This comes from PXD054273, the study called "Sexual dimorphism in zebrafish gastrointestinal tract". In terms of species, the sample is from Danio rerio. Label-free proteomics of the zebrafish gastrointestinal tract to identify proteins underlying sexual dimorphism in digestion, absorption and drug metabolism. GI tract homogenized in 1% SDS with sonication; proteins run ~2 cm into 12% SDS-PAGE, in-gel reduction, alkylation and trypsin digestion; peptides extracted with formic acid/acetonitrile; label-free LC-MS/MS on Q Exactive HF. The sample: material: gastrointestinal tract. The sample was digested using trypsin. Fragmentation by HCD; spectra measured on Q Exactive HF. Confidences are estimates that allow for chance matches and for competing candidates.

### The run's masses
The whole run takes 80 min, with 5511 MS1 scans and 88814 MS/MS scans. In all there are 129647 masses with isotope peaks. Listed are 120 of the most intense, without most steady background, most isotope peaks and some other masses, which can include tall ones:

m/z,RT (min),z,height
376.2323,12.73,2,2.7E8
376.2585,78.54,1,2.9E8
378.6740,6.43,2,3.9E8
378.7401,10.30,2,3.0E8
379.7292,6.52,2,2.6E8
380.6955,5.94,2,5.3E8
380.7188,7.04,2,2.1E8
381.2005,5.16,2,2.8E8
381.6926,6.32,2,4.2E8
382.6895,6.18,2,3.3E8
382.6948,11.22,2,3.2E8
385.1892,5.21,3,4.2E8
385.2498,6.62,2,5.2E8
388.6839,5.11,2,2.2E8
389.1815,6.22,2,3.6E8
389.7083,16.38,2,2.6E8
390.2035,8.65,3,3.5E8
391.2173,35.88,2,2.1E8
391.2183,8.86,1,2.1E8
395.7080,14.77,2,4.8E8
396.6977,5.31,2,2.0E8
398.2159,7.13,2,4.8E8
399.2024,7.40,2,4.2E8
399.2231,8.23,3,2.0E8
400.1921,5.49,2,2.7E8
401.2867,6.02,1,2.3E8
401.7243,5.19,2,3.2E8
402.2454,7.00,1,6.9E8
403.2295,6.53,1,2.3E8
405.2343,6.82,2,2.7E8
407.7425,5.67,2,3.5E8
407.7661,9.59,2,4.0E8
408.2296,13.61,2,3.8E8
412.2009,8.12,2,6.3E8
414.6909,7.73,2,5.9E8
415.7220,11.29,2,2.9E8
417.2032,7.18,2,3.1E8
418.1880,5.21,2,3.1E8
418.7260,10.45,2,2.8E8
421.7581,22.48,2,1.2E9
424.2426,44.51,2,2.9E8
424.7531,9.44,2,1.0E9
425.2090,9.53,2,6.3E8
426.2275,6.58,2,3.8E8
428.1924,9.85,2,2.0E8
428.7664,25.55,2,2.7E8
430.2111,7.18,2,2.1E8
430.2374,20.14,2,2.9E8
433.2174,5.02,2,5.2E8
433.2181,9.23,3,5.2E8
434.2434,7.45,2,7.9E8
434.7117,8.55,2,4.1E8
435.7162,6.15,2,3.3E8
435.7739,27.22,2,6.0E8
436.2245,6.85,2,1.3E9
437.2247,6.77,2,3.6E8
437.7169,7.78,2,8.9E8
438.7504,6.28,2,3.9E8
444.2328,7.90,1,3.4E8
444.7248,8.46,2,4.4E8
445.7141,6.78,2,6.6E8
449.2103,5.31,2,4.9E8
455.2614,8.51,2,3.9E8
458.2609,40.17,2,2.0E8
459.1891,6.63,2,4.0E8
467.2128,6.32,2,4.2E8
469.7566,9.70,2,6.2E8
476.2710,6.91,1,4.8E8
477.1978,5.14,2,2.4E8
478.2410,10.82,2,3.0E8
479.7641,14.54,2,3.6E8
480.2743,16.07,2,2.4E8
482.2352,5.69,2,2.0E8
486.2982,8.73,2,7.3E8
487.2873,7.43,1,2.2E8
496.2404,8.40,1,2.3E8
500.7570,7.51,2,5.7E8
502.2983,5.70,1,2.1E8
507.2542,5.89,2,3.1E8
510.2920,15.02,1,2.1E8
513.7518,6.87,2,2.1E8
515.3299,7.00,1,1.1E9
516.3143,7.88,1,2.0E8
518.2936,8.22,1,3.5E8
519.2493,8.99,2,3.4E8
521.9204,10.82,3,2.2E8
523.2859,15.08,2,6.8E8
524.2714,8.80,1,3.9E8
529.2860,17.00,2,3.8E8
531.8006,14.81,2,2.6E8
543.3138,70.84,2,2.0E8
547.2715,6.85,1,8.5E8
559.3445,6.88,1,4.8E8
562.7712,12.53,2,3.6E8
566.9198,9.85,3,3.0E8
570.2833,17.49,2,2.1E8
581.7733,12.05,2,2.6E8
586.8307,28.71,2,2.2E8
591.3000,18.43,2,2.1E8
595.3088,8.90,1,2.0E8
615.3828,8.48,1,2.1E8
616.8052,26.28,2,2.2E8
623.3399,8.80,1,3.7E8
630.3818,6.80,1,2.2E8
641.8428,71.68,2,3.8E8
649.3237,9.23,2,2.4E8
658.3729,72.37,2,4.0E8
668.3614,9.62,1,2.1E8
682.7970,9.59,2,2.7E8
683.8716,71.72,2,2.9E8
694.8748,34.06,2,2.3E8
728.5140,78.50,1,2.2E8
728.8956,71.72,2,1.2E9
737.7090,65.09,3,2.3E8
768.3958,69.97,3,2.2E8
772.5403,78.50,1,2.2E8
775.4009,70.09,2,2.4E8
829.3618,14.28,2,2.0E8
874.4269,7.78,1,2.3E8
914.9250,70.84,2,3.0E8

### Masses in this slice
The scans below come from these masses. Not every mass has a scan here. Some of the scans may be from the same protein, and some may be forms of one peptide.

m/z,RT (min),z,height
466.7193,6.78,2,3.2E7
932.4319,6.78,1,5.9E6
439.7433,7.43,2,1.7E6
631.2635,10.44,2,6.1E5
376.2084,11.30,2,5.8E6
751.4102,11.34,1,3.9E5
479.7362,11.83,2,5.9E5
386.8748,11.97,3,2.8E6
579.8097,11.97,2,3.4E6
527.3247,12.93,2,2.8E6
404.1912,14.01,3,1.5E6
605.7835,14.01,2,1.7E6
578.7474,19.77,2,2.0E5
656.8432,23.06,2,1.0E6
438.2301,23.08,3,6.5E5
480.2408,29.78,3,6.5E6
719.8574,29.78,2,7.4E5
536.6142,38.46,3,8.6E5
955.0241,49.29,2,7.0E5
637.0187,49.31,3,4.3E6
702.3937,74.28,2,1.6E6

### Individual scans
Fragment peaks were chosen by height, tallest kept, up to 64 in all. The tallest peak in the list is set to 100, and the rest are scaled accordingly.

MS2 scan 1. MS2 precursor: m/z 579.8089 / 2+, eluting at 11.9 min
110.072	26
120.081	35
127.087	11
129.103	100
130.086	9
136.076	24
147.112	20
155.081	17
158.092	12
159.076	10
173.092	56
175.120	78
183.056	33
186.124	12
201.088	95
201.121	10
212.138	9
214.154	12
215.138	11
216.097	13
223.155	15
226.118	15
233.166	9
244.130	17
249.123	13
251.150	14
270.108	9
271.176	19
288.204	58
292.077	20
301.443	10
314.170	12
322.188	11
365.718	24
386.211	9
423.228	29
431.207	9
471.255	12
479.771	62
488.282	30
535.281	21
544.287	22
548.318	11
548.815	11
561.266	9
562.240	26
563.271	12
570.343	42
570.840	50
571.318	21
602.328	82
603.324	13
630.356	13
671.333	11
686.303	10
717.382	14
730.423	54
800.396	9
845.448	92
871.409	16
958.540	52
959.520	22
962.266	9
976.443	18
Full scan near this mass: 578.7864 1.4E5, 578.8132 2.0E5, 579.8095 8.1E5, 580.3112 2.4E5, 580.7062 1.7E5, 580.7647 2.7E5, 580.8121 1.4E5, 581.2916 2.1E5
Possible sequences:
  AELDKNAELR | 99%
Fragment ions:
110.072	26	none
120.081	35	none
127.087	11	none
129.103	100	none
130.086	9	none
136.076	24	none
147.112	20	none
155.081	17	none
158.092	12	y1-NH3
159.076	10	none
173.092	56	a2
175.120	78	y1
183.056	33	none
186.124	12	none
201.088	95	b2
201.121	10	none
212.138	9	none
214.154	12	none
215.138	11	none
216.097	13	none
223.155	15	none
226.118	15	none
233.166	9	none
244.130	17	DK internal
249.123	13	none
251.150	14	none
270.108	9	none
271.176	19	y2-NH3
288.204	58	y2
292.077	20	none
301.443	10	none
314.170	12	b3
322.188	11	none
365.718	24	y6++
386.211	9	none
423.228	29	y7++
431.207	9	none
471.255	12	y4-NH3
479.771	62	y8++
488.282	30	y4
535.281	21	y9-H2O++
544.287	22	y9++
548.318	11	none
548.815	11	none
561.266	9	none
562.240	26	none
563.271	12	none
570.343	42	none
570.840	50	none
571.318	21	none
602.328	82	y5
603.324	13	none
630.356	13	none
671.333	11	b6
686.303	10	none
717.382	14	none
730.423	54	y6
800.396	9	none
845.448	92	y7
871.409	16	b8
958.540	52	y8
959.520	22	none
962.266	9	none
976.443	18	none

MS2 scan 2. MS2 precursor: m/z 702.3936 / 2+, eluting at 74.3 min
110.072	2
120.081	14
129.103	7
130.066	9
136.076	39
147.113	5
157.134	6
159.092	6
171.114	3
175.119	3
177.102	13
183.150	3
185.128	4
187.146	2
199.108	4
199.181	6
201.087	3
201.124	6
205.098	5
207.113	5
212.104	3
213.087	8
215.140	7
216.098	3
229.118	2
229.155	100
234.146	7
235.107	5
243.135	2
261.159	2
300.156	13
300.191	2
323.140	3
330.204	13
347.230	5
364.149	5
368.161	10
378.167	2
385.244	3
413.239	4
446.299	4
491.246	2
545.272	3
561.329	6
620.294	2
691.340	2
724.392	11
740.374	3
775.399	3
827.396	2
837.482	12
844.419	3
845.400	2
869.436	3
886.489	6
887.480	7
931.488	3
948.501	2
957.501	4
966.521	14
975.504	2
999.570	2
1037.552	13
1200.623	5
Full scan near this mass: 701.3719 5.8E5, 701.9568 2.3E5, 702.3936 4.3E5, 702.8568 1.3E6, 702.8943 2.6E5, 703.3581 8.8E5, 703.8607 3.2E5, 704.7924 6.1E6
Possible sequences:
  ALDIFNTSLVTPI | 95%
Fragment ions:
110.072	2	none
120.081	14	F immonium
129.103	7	none
130.066	9	none
136.076	39	none
147.113	5	none
157.134	6	a2
159.092	6	none
171.114	3	none
175.119	3	none
177.102	13	none
183.150	3	none
185.128	4	b2
187.146	2	none
199.108	4	none
199.181	6	none
201.087	3	none
201.124	6	none
205.098	5	none
207.113	5	none
212.104	3	none
213.087	8	none
215.140	7	none
216.098	3	none
229.118	2	none
229.155	100	y2
234.146	7	none
235.107	5	none
243.135	2	none
261.159	2	none
300.156	13	b3
300.191	2	SLV internal
323.140	3	none
330.204	13	y3
347.230	5	none
364.149	5	none
368.161	10	none
378.167	2	none
385.244	3	a4
413.239	4	b4
446.299	4	none
491.246	2	none
545.272	3	none
561.329	6	none
620.294	2	none
691.340	2	none
724.392	11	none
740.374	3	none
775.399	3	b7
827.396	2	none
837.482	12	none
844.419	3	b8-H2O
845.400	2	b8-NH3
869.436	3	none
886.489	6	none
887.480	7	none
931.488	3	none
948.501	2	none
957.501	4	b9-H2O
966.521	14	none
975.504	2	b9
999.570	2	none
1037.552	13	none
1200.623	5	none

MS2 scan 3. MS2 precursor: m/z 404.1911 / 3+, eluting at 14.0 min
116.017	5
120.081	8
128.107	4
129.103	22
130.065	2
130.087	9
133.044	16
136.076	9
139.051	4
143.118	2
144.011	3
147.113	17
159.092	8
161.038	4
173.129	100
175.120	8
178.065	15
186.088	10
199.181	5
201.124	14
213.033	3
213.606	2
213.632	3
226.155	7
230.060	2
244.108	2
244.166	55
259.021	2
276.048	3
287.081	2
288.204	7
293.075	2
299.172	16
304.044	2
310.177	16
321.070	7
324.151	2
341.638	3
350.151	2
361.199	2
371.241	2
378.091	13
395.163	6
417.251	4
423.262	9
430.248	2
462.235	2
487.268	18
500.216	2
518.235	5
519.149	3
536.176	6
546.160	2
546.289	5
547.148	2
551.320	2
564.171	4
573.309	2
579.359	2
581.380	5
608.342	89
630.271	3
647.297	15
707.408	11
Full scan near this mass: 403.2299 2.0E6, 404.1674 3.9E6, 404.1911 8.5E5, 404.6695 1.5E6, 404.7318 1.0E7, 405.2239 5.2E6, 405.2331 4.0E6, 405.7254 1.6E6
Possible sequences:
  EDKYEEEIR | 90%
Fragment ions:
116.017	5	none
120.081	8	none
128.107	4	none
129.103	22	none
130.065	2	none
130.087	9	none
133.044	16	none
136.076	9	Y immonium
139.051	4	none
143.118	2	none
144.011	3	none
147.113	17	none
159.092	8	none
161.038	4	none
173.129	100	none
175.120	8	y1
178.065	15	none
186.088	10	none
199.181	5	none
201.124	14	none
213.033	3	none
213.606	2	none
213.632	3	none
226.155	7	none
230.060	2	none
244.108	2	none
244.166	55	none
259.021	2	none
276.048	3	none
287.081	2	none
288.204	7	y2
293.075	2	none
299.172	16	none
304.044	2	none
310.177	16	none
321.070	7	none
324.151	2	none
341.638	3	none
350.151	2	none
361.199	2	none
371.241	2	none
378.091	13	none
395.163	6	none
417.251	4	y3
423.262	9	none
430.248	2	none
462.235	2	none
487.268	18	none
500.216	2	none
518.235	5	b4-H2O
519.149	3	none
536.176	6	none
546.160	2	none
546.289	5	y4
547.148	2	none
551.320	2	none
564.171	4	none
573.309	2	none
579.359	2	none
581.380	5	none
608.342	89	none
630.271	3	none
647.297	15	none
707.408	11	none

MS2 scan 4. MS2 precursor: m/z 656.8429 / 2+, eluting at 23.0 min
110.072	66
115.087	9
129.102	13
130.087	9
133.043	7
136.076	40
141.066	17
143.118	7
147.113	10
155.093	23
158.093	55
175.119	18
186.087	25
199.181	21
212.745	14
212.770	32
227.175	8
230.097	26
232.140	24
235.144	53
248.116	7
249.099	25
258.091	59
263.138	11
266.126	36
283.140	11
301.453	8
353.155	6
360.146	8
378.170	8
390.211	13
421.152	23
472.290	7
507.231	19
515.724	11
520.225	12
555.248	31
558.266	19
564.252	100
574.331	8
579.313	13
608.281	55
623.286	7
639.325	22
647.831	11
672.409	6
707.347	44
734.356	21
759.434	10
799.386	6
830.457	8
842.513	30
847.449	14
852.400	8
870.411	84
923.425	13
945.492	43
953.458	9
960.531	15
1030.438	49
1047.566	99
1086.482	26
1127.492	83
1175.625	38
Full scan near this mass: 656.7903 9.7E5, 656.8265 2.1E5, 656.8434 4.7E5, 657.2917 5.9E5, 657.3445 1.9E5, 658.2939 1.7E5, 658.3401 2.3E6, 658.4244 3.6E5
Possible sequences:
  HQSLLC[Carbamidomethyl]SQIAR | 99%
Fragment ions:
110.072	66	H immonium
115.087	9	none
129.102	13	none
130.087	9	none
133.043	7	C(cam) immonium
136.076	40	none
141.066	17	none
143.118	7	none
147.113	10	none
155.093	23	none
158.093	55	y1-NH3
175.119	18	y1
186.087	25	none
199.181	21	none
212.745	14	none
212.770	32	none
227.175	8	none
230.097	26	none
232.140	24	none
235.144	53	none
248.116	7	b2-H2O
249.099	25	b2-NH3
258.091	59	none
263.138	11	none
266.126	36	b2
283.140	11	none
301.453	8	none
353.155	6	b3
360.146	8	none
378.170	8	none
390.211	13	none
421.152	23	none
472.290	7	none
507.231	19	none
515.724	11	none
520.225	12	none
555.248	31	none
558.266	19	none
564.252	100	none
574.331	8	y5
579.313	13	y10-H2O++
608.281	55	none
623.286	7	none
639.325	22	none
647.831	11	none
672.409	6	none
707.347	44	none
734.356	21	y6
759.434	10	none
799.386	6	none
830.457	8	none
842.513	30	none
847.449	14	y7
852.400	8	none
870.411	84	none
923.425	13	none
945.492	43	none
953.458	9	none
960.531	15	y8
1030.438	49	none
1047.566	99	y9
1086.482	26	none
1127.492	83	none
1175.625	38	y10

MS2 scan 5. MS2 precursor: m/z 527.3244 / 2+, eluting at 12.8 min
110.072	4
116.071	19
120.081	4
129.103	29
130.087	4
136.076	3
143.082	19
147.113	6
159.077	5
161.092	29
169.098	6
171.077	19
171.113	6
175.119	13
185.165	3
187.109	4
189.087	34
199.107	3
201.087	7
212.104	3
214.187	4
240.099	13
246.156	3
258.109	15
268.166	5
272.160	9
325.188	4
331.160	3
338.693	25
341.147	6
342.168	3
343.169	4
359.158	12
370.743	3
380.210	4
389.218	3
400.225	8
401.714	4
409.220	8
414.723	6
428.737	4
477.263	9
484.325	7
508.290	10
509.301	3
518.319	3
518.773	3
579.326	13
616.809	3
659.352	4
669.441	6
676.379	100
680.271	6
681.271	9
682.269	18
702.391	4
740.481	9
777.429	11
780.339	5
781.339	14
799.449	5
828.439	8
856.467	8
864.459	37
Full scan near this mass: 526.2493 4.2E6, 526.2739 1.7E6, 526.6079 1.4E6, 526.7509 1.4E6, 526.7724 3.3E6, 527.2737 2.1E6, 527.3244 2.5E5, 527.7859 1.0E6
Possible sequences:
  EAIAGKPVLR | 65%
Fragment ions:
110.072	4	none
116.071	19	none
120.081	4	none
129.103	29	none
130.087	4	none
136.076	3	none
143.082	19	none
147.113	6	none
159.077	5	none
161.092	29	none
169.098	6	none
171.077	19	none
171.113	6	none
175.119	13	y1
185.165	3	none
187.109	4	none
189.087	34	none
199.107	3	none
201.087	7	b2
212.104	3	none
214.187	4	none
240.099	13	none
246.156	3	none
258.109	15	none
268.166	5	none
272.160	9	none
325.188	4	b7-H2O++
331.160	3	none
338.693	25	none
341.147	6	none
342.168	3	none
343.169	4	none
359.158	12	none
370.743	3	y7++
380.210	4	none
389.218	3	none
400.225	8	none
401.714	4	none
409.220	8	none
414.723	6	none
428.737	4	none
477.263	9	none
484.325	7	y4
508.290	10	none
509.301	3	none
518.319	3	parent-H2O++
518.773	3	none
579.326	13	none
616.809	3	none
659.352	4	none
669.441	6	y6
676.379	100	none
680.271	6	none
681.271	9	none
682.269	18	none
702.391	4	none
740.481	9	y7
777.429	11	none
780.339	5	none
781.339	14	none
799.449	5	none
828.439	8	none
856.467	8	none
864.459	37	none

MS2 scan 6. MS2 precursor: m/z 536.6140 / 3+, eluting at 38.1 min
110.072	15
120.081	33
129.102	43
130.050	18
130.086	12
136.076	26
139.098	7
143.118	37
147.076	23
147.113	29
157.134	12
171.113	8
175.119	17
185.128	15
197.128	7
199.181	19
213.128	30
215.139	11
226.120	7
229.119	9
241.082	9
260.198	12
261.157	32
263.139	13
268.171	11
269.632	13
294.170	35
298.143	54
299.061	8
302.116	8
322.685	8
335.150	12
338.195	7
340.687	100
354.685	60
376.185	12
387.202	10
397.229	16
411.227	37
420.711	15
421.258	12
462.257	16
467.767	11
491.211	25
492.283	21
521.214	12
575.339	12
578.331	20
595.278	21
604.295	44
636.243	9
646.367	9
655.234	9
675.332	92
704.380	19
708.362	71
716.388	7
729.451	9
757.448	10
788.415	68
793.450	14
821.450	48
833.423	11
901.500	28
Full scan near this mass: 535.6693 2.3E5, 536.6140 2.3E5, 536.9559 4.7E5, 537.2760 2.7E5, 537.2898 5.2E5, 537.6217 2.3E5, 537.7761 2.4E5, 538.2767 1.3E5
Possible sequences:
  VIHAPQEEEIDSLK | 90%
Fragment ions:
110.072	15	H immonium
120.081	33	none
129.102	43	y1-H2O
130.050	18	none
130.086	12	y1-NH3
136.076	26	none
139.098	7	none
143.118	37	none
147.076	23	none
147.113	29	y1
157.134	12	none
171.113	8	none
175.119	17	none
185.128	15	none
197.128	7	none
199.181	19	none
213.128	30	none
215.139	11	none
226.120	7	none
229.119	9	none
241.082	9	none
260.198	12	y2
261.157	32	none
263.139	13	none
268.171	11	none
269.632	13	none
294.170	35	none
298.143	54	none
299.061	8	none
302.116	8	none
322.685	8	none
335.150	12	none
338.195	7	none
340.687	100	none
354.685	60	none
376.185	12	none
387.202	10	none
397.229	16	none
411.227	37	none
420.711	15	none
421.258	12	b4
462.257	16	y4
467.767	11	none
491.211	25	none
492.283	21	none
521.214	12	none
575.339	12	y5
578.331	20	none
595.278	21	none
604.295	44	none
636.243	9	none
646.367	9	b6
655.234	9	none
675.332	92	none
704.380	19	y6
708.362	71	none
716.388	7	none
729.451	9	none
757.448	10	none
788.415	68	none
793.450	14	none
821.450	48	none
833.423	11	y7
901.500	28	none

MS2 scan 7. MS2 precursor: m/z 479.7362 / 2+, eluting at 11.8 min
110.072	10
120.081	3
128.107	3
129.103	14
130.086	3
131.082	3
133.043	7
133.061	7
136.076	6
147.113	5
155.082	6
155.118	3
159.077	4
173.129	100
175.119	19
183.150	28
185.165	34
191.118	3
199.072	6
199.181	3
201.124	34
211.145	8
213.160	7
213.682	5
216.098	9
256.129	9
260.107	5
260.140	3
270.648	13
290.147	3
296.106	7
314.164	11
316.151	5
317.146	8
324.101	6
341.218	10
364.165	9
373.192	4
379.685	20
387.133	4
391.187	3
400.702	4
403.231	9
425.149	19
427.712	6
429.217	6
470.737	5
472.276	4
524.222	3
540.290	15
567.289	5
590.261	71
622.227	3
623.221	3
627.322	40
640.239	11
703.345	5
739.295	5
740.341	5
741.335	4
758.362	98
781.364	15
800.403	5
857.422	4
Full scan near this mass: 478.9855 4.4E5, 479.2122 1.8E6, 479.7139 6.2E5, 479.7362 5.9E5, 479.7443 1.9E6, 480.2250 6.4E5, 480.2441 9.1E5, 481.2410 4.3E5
Possible sequences:
  TGPIPEC[Carbamidomethyl]GK | 99%
Fragment ions:
110.072	10	none
120.081	3	none
128.107	3	none
129.103	14	y1-H2O
130.086	3	y1-NH3
131.082	3	a2
133.043	7	C(cam) immonium
133.061	7	none
136.076	6	none
147.113	5	y1
155.082	6	none
155.118	3	none
159.077	4	b2
173.129	100	none
175.119	19	none
183.150	28	none
185.165	34	none
191.118	3	none
199.072	6	none
199.181	3	none
201.124	34	none
211.145	8	none
213.160	7	none
213.682	5	none
216.098	9	none
256.129	9	b3
260.107	5	none
260.140	3	none
270.648	13	none
290.147	3	none
296.106	7	none
314.164	11	none
316.151	5	none
317.146	8	none
324.101	6	none
341.218	10	none
364.165	9	y3
373.192	4	none
379.685	20	none
387.133	4	none
391.187	3	none
400.702	4	y7++
403.231	9	none
425.149	19	none
427.712	6	none
429.217	6	y8++
470.737	5	parent-H2O++
472.276	4	none
524.222	3	none
540.290	15	none
567.289	5	none
590.261	71	y5
622.227	3	none
623.221	3	none
627.322	40	none
640.239	11	none
703.345	5	y6
739.295	5	none
740.341	5	none
741.335	4	none
758.362	98	none
781.364	15	none
800.403	5	y7
857.422	4	y8

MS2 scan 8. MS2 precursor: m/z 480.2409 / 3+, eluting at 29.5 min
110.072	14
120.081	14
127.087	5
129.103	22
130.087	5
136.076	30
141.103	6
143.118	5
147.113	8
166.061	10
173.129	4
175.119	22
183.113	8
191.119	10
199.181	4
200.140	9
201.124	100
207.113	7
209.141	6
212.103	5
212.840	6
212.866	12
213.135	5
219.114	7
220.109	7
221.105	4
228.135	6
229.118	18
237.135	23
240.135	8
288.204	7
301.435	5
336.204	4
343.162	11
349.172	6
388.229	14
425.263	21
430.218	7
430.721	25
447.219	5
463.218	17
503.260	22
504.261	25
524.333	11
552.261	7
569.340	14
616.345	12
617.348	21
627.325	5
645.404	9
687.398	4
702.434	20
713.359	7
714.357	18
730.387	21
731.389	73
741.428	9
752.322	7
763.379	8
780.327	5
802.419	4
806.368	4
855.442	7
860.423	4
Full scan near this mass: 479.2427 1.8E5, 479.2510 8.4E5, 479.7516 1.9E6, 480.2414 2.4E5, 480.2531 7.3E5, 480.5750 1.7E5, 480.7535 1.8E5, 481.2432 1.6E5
Possible sequences:
  VHVGDEDYVHLR | 99%
Fragment ions:
110.072	14	H immonium
120.081	14	none
127.087	5	none
129.103	22	none
130.087	5	none
136.076	30	Y immonium
141.103	6	none
143.118	5	none
147.113	8	none
166.061	10	none
173.129	4	none
175.119	22	y1
183.113	8	none
191.119	10	none
199.181	4	none
200.140	9	none
201.124	100	none
207.113	7	none
209.141	6	a2
212.103	5	none
212.840	6	none
212.866	12	none
213.135	5	y3++
219.114	7	none
220.109	7	none
221.105	4	none
228.135	6	none
229.118	18	none
237.135	23	b2
240.135	8	none
288.204	7	y2
301.435	5	none
336.204	4	b3
343.162	11	none
349.172	6	none
388.229	14	none
425.263	21	y3
430.218	7	none
430.721	25	none
447.219	5	y11+++
463.218	17	none
503.260	22	none
504.261	25	none
524.333	11	y4
552.261	7	y9++
569.340	14	none
616.345	12	none
617.348	21	none
627.325	5	none
645.404	9	none
687.398	4	y5
702.434	20	none
713.359	7	none
714.357	18	none
730.387	21	none
731.389	73	none
741.428	9	none
752.322	7	b7
763.379	8	none
780.327	5	none
802.419	4	y6
806.368	4	none
855.442	7	none
860.423	4	none

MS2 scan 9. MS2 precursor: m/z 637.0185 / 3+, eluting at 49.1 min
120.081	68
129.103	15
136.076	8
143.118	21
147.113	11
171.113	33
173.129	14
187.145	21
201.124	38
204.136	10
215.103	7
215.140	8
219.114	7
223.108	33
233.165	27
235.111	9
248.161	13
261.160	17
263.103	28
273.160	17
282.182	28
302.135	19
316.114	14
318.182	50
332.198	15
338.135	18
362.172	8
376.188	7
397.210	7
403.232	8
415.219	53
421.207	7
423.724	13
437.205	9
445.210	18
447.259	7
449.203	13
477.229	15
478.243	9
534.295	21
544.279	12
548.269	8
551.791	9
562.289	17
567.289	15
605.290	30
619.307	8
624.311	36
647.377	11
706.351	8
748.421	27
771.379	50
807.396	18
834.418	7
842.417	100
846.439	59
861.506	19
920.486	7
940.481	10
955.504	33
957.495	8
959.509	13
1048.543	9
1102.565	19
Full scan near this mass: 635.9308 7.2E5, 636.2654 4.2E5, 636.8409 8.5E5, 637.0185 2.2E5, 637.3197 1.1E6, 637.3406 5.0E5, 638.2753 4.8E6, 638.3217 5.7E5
Possible sequences:
  TLPHAGETLQLTSIQTAK | 98%
Fragment ions:
120.081	68	none
129.103	15	y1-H2O
136.076	8	none
143.118	21	none
147.113	11	y1
171.113	33	none
173.129	14	none
187.145	21	a2
201.124	38	y2-NH3
204.136	10	none
215.103	7	none
215.140	8	b2
219.114	7	none
223.108	33	none
233.165	27	none
235.111	9	none
248.161	13	none
261.160	17	none
263.103	28	none
273.160	17	none
282.182	28	none
302.135	19	none
316.114	14	none
318.182	50	none
332.198	15	none
338.135	18	none
362.172	8	none
376.188	7	none
397.210	7	none
403.232	8	none
415.219	53	none
421.207	7	none
423.724	13	none
437.205	9	none
445.210	18	none
447.259	7	y4
449.203	13	none
477.229	15	none
478.243	9	none
534.295	21	none
544.279	12	none
548.269	8	none
551.791	9	none
562.289	17	none
567.289	15	none
605.290	30	none
619.307	8	none
624.311	36	none
647.377	11	y6
706.351	8	b7
748.421	27	y7
771.379	50	none
807.396	18	b8
834.418	7	none
842.417	100	none
846.439	59	none
861.506	19	y8
920.486	7	b9
940.481	10	none
955.504	33	none
957.495	8	none
959.509	13	none
1048.543	9	b10
1102.565	19	none
Probable co-eluting peptide: VAFIAFGPHEGK, charge 2, m/z 636.84; its peaks: 171.113 b2, 204.136 y2, 318.182 b3, 567.289 y5, 624.311 y6, 771.379 y7, 842.417 y8, 955.504 y9, 1102.565 y10

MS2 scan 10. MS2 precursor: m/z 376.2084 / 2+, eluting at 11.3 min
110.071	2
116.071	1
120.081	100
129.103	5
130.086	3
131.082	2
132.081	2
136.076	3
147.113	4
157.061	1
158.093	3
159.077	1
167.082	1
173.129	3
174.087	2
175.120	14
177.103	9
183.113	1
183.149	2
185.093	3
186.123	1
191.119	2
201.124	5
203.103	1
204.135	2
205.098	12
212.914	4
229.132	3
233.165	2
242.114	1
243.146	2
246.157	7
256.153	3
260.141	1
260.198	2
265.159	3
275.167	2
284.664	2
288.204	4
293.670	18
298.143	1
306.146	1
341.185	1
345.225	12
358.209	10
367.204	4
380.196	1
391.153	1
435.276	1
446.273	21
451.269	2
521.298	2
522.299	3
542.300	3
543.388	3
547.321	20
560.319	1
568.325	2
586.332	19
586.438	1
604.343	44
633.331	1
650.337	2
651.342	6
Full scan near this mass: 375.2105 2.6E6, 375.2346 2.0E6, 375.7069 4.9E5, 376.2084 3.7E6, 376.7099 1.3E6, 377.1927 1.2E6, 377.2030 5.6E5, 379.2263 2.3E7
Possible sequences:
  FGTTVAR | 99%
Fragment ions:
110.071	2	none
116.071	1	none
120.081	100	F immonium
129.103	5	none
130.086	3	none
131.082	2	GT-CO internal
132.081	2	none
136.076	3	none
147.113	4	none
157.061	1	none
158.093	3	y1-NH3
159.077	1	GT internal
167.082	1	none
173.129	3	TV-CO internal
174.087	2	none
175.120	14	y1
177.103	9	a2
183.113	1	TV-H2O internal
183.149	2	none
185.093	3	TT-H2O internal
186.123	1	none
191.119	2	none
201.124	5	TV internal
203.103	1	TT internal
204.135	2	none
205.098	12	b2
212.914	4	none
229.132	3	y2-NH3
233.165	2	none
242.114	1	none
243.146	2	none
246.157	7	y2
256.153	3	none
260.141	1	none
260.198	2	none
265.159	3	y5-H2O++
275.167	2	none
284.664	2	none
288.204	4	none
293.670	18	y6-H2O++
298.143	1	none
306.146	1	b3
341.185	1	none
345.225	12	y3
358.209	10	none
367.204	4	parent-H2O++
380.196	1	none
391.153	1	none
435.276	1	none
446.273	21	y4
451.269	2	none
521.298	2	none
522.299	3	none
542.300	3	none
543.388	3	none
547.321	20	y5
560.319	1	none
568.325	2	none
586.332	19	y6-H2O
586.438	1	none
604.343	44	y6
633.331	1	none
650.337	2	none
651.342	6	none

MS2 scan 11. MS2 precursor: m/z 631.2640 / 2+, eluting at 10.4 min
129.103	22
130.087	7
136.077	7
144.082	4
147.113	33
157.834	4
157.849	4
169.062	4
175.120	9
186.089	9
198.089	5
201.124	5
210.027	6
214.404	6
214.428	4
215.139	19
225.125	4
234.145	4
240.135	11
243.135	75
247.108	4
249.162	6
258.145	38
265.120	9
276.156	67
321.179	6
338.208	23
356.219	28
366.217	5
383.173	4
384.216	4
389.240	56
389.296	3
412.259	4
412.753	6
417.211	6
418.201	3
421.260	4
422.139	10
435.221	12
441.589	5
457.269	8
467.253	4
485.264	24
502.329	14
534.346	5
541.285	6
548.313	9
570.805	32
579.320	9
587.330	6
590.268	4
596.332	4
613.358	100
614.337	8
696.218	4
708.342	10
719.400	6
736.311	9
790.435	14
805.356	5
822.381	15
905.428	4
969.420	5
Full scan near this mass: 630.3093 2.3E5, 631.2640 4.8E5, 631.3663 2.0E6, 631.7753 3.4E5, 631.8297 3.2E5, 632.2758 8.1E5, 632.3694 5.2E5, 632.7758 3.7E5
Possible sequences:
  EYM[Oxidation]NC[Carbamidomethyl]INSSK | 99%
Fragment ions:
129.103	22	y1-H2O
130.087	7	y1-NH3
136.077	7	Y immonium
144.082	4	none
147.113	33	y1
157.834	4	none
157.849	4	none
169.062	4	none
175.120	9	none
186.089	9	none
198.089	5	none
201.124	5	none
210.027	6	none
214.404	6	none
214.428	4	none
215.139	19	none
225.125	4	none
234.145	4	y2
240.135	11	none
243.135	75	none
247.108	4	none
249.162	6	none
258.145	38	none
265.120	9	a2
276.156	67	none
321.179	6	y3
338.208	23	none
356.219	28	none
366.217	5	none
383.173	4	none
384.216	4	none
389.240	56	none
389.296	3	none
412.259	4	none
412.753	6	none
417.211	6	y4-H2O
418.201	3	y4-NH3
421.260	4	none
422.139	10	b3-H2O
435.221	12	y4
441.589	5	none
457.269	8	none
467.253	4	none
485.264	24	none
502.329	14	none
534.346	5	none
541.285	6	none
548.313	9	y5
570.805	32	none
579.320	9	none
587.330	6	none
590.268	4	none
596.332	4	none
613.358	100	none
614.337	8	none
696.218	4	b5-H2O
708.342	10	y6
719.400	6	none
736.311	9	none
790.435	14	none
805.356	5	y7-NH3
822.381	15	y7
905.428	4	none
969.420	5	y8

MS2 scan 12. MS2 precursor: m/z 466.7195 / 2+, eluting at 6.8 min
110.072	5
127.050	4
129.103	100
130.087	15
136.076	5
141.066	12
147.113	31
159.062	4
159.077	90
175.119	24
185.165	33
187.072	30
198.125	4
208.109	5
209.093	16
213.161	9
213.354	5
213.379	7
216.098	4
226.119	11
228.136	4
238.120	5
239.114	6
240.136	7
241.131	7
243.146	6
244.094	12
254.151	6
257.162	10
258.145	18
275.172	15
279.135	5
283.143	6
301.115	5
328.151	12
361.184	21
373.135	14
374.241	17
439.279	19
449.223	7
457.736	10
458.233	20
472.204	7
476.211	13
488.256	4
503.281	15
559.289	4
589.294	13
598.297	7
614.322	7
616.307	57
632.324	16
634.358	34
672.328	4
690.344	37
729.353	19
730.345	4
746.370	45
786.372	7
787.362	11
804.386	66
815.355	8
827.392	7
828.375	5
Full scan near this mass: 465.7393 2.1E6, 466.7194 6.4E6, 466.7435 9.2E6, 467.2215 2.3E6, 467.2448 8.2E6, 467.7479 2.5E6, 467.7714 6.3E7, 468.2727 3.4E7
Possible sequences:
  DANEEVQK | 99%
Fragment ions:
110.072	5	none
127.050	4	none
129.103	100	y1-H2O
130.087	15	y1-NH3
136.076	5	none
141.066	12	none
147.113	31	y1
159.062	4	none
159.077	90	a2
175.119	24	none
185.165	33	none
187.072	30	b2
198.125	4	none
208.109	5	none
209.093	16	none
213.161	9	none
213.354	5	none
213.379	7	none
216.098	4	none
226.119	11	none
228.136	4	none
238.120	5	none
239.114	6	none
240.136	7	none
241.131	7	none
243.146	6	none
244.094	12	none
254.151	6	none
257.162	10	y2-H2O
258.145	18	y2-NH3
275.172	15	y2
279.135	5	none
283.143	6	none
301.115	5	b3
328.151	12	none
361.184	21	none
373.135	14	NEE internal
374.241	17	y3
439.279	19	none
449.223	7	none
457.736	10	none
458.233	20	none
472.204	7	NEEV internal
476.211	13	none
488.256	4	none
503.281	15	y4
559.289	4	none
589.294	13	none
598.297	7	none
614.322	7	y5-H2O
616.307	57	none
632.324	16	y5
634.358	34	none
672.328	4	none
690.344	37	none
729.353	19	none
730.345	4	none
746.370	45	y6
786.372	7	none
787.362	11	none
804.386	66	none
815.355	8	none
827.392	7	none
828.375	5	none

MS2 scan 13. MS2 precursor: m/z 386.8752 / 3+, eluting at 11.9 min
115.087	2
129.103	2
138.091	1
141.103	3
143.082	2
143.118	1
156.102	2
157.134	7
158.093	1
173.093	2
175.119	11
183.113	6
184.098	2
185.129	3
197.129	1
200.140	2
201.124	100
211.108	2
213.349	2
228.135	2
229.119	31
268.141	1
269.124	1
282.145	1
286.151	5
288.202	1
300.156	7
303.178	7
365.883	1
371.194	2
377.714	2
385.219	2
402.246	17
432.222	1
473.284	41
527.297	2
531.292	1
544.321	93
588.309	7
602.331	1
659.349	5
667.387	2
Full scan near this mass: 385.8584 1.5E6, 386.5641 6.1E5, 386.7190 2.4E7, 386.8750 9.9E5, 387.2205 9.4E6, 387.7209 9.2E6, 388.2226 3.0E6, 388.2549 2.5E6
Same neutral mass as scan 1, in a different charge state and at about the same time. The peaks in common include scan 1's y1, y2 and y5.
Possible sequences:
  AELDKNAELR | 70%
  ERVDQQVQR with an M+1 precursor | 10%
More than one sequence is compatible with the scan.
Fragment ions, taking the likeliest candidate:
115.087	2	none
129.103	2	none
138.091	1	none
141.103	3	none
143.082	2	none
143.118	1	none
156.102	2	none
157.134	7	none
158.093	1	y1-NH3
173.093	2	a2
175.119	11	y1
183.113	6	none
184.098	2	none
185.129	3	none
197.129	1	none
200.140	2	none
201.124	100	none
211.108	2	none
213.349	2	none
228.135	2	none
229.119	31	none
268.141	1	none
269.124	1	none
282.145	1	none
286.151	5	none
288.202	1	y2
300.156	7	none
303.178	7	none
365.883	1	none
371.194	2	none
377.714	2	none
385.219	2	none
402.246	17	none
432.222	1	none
473.284	41	none
527.297	2	none
531.292	1	none
544.321	93	none
588.309	7	none
602.331	1	y5
659.349	5	none
667.387	2	none

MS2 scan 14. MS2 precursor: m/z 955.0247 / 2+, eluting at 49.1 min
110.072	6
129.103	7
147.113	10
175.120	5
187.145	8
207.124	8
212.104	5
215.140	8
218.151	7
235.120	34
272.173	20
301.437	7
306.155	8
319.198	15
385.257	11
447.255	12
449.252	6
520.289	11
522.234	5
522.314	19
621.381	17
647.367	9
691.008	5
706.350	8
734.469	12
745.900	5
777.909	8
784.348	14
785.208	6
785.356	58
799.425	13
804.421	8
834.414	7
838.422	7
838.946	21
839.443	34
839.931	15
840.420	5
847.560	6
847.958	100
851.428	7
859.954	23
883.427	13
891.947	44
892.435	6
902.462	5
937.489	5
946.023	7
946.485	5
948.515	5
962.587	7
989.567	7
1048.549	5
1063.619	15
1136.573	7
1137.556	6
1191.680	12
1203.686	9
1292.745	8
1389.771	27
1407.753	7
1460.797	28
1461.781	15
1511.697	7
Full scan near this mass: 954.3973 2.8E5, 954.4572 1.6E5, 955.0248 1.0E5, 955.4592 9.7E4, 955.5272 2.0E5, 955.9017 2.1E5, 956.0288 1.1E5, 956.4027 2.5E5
The same neutral mass as scan 9, at another charge and at about the same time. Recurring here: scan 9's b2, b7, b10, y1, y4 and y6.
Possible sequences:
  TLPHAGETLQLTSIQTAK | 99%
Fragment ions:
110.072	6	H immonium
129.103	7	y1-H2O
147.113	10	y1
175.120	5	none
187.145	8	a2
207.124	8	PH-CO internal
212.104	5	none
215.140	8	b2
218.151	7	y2
235.120	34	PH internal
272.173	20	none
301.437	7	none
306.155	8	PHA internal
319.198	15	y3
385.257	11	none
447.255	12	y4
449.252	6	b4
520.289	11	b5
522.234	5	none
522.314	19	none
621.381	17	none
647.367	9	y6
691.008	5	none
706.350	8	b7
734.469	12	none
745.900	5	none
777.909	8	none
784.348	14	none
785.208	6	none
785.356	58	none
799.425	13	y15++
804.421	8	none
834.414	7	none
838.422	7	none
838.946	21	y16-H2O++
839.443	34	y16-NH3++
839.931	15	none
840.420	5	none
847.560	6	none
847.958	100	y16++
851.428	7	none
859.954	23	none
883.427	13	none
891.947	44	none
892.435	6	none
902.462	5	b9-H2O
937.489	5	none
946.023	7	parent-H2O++
946.485	5	none
948.515	5	none
962.587	7	none
989.567	7	y9
1048.549	5	b10
1063.619	15	none
1136.573	7	none
1137.556	6	none
1191.680	12	none
1203.686	9	y11
1292.745	8	none
1389.771	27	y13
1407.753	7	none
1460.797	28	y14
1461.781	15	none
1511.697	7	none

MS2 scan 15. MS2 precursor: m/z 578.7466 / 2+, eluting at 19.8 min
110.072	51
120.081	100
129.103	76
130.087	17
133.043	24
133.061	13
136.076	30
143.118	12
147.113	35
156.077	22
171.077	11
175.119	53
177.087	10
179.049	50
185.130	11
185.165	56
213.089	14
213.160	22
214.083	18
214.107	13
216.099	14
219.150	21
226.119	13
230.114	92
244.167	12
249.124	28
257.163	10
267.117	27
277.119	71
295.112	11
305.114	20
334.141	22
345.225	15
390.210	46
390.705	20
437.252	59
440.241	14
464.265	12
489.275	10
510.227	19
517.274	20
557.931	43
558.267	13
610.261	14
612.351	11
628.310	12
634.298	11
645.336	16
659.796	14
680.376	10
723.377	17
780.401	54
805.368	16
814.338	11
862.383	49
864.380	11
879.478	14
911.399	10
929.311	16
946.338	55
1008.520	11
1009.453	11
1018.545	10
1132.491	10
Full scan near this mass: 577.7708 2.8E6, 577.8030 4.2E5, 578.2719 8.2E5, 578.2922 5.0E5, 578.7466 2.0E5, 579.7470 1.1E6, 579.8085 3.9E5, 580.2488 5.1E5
Possible sequences:
  M[Oxidation]FGC[Carbamidomethyl]QGDGLR | 99%
Fragment ions:
110.072	51	none
120.081	100	F immonium
129.103	76	none
130.087	17	none
133.043	24	C(cam) immonium
133.061	13	none
136.076	30	none
143.118	12	none
147.113	35	none
156.077	22	none
171.077	11	none
175.119	53	y1
177.087	10	none
179.049	50	none
185.130	11	none
185.165	56	none
213.089	14	none
213.160	22	none
214.083	18	none
214.107	13	none
216.099	14	none
219.150	21	none
226.119	13	none
230.114	92	none
244.167	12	none
249.124	28	none
257.163	10	none
267.117	27	a2
277.119	71	none
295.112	11	b2
305.114	20	none
334.141	22	none
345.225	15	y3
390.210	46	none
390.705	20	none
437.252	59	none
440.241	14	none
464.265	12	none
489.275	10	none
510.227	19	none
517.274	20	y5
557.931	43	none
558.267	13	none
610.261	14	none
612.351	11	none
628.310	12	y6-NH3
634.298	11	none
645.336	16	y6
659.796	14	none
680.376	10	none
723.377	17	none
780.401	54	none
805.368	16	y7
814.338	11	none
862.383	49	y8
864.380	11	none
879.478	14	none
911.399	10	none
929.311	16	none
946.338	55	none
1008.520	11	none
1009.453	11	y9
1018.545	10	none
1132.491	10	none

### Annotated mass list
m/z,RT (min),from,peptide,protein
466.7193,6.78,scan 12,DANEEVQK,cst14a.2
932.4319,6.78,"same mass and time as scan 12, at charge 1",DANEEVQK,cst14a.2
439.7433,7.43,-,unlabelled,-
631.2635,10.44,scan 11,EYM[Oxidation]NC[Carbamidomethyl]INSSK,chchd6b
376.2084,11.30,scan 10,FGTTVAR,slc43a3b
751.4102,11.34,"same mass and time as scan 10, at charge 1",FGTTVAR,slc43a3b
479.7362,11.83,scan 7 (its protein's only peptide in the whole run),TGPIPEC[Carbamidomethyl]GK,slc6a19b (rests on one peptide)
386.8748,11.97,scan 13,AELDKNAELR (uncertain),"idh1, if the peptide is right"
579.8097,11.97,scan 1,AELDKNAELR,idh1
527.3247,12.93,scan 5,EAIAGKPVLR (uncertain),"nipa2, if the peptide is right"
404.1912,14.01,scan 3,EDKYEEEIR,tpm2
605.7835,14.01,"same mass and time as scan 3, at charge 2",EDKYEEEIR,tpm2
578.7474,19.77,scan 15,M[Oxidation]FGC[Carbamidomethyl]QGDGLR,slc43a3b
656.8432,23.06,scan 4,HQSLLC[Carbamidomethyl]SQIAR,chchd6b
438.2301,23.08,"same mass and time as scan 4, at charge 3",HQSLLC[Carbamidomethyl]SQIAR,chchd6b
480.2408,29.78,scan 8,VHVGDEDYVHLR,cst14a.2
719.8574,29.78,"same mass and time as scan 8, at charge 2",VHVGDEDYVHLR,cst14a.2
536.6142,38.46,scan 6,VIHAPQEEEIDSLK,nipa2
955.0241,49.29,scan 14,TLPHAGETLQLTSIQTAK,cst14a.2
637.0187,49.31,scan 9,TLPHAGETLQLTSIQTAK,cst14a.2
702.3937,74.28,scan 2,ALDIFNTSLVTPI,nipa2

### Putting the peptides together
- Scans 2 and 6: 2 peptides of Magnesium transporter NIPA2 isoform X1 (nipa2, A0A8M2BDB1). These scans cover residues 176-189 and 288-300 of its 416 residues. Scan 5 may belong here too.
- Scans 4 and 11: 2 peptides of Coiled-coil-helix-coiled-coil-helix domain containing 6b isoform X1 (chchd6b, A0A8M2BFY9). These scans cover residues 205-225 of its 233 residues.
- Scans 8, 9, 12 and 14: 3 peptides of Cystatin-B (cst14a.2, A7MCL7). These scans cover residues 13-20, 59-70 and 74-91 of its 100 residues.
- Scans 10 and 15: 2 peptides of Solute carrier family 43 member 3b isoform X1 (slc43a3b, A0ACD6B6L3). These scans cover residues 1-10 and 96-102 of its 495 residues.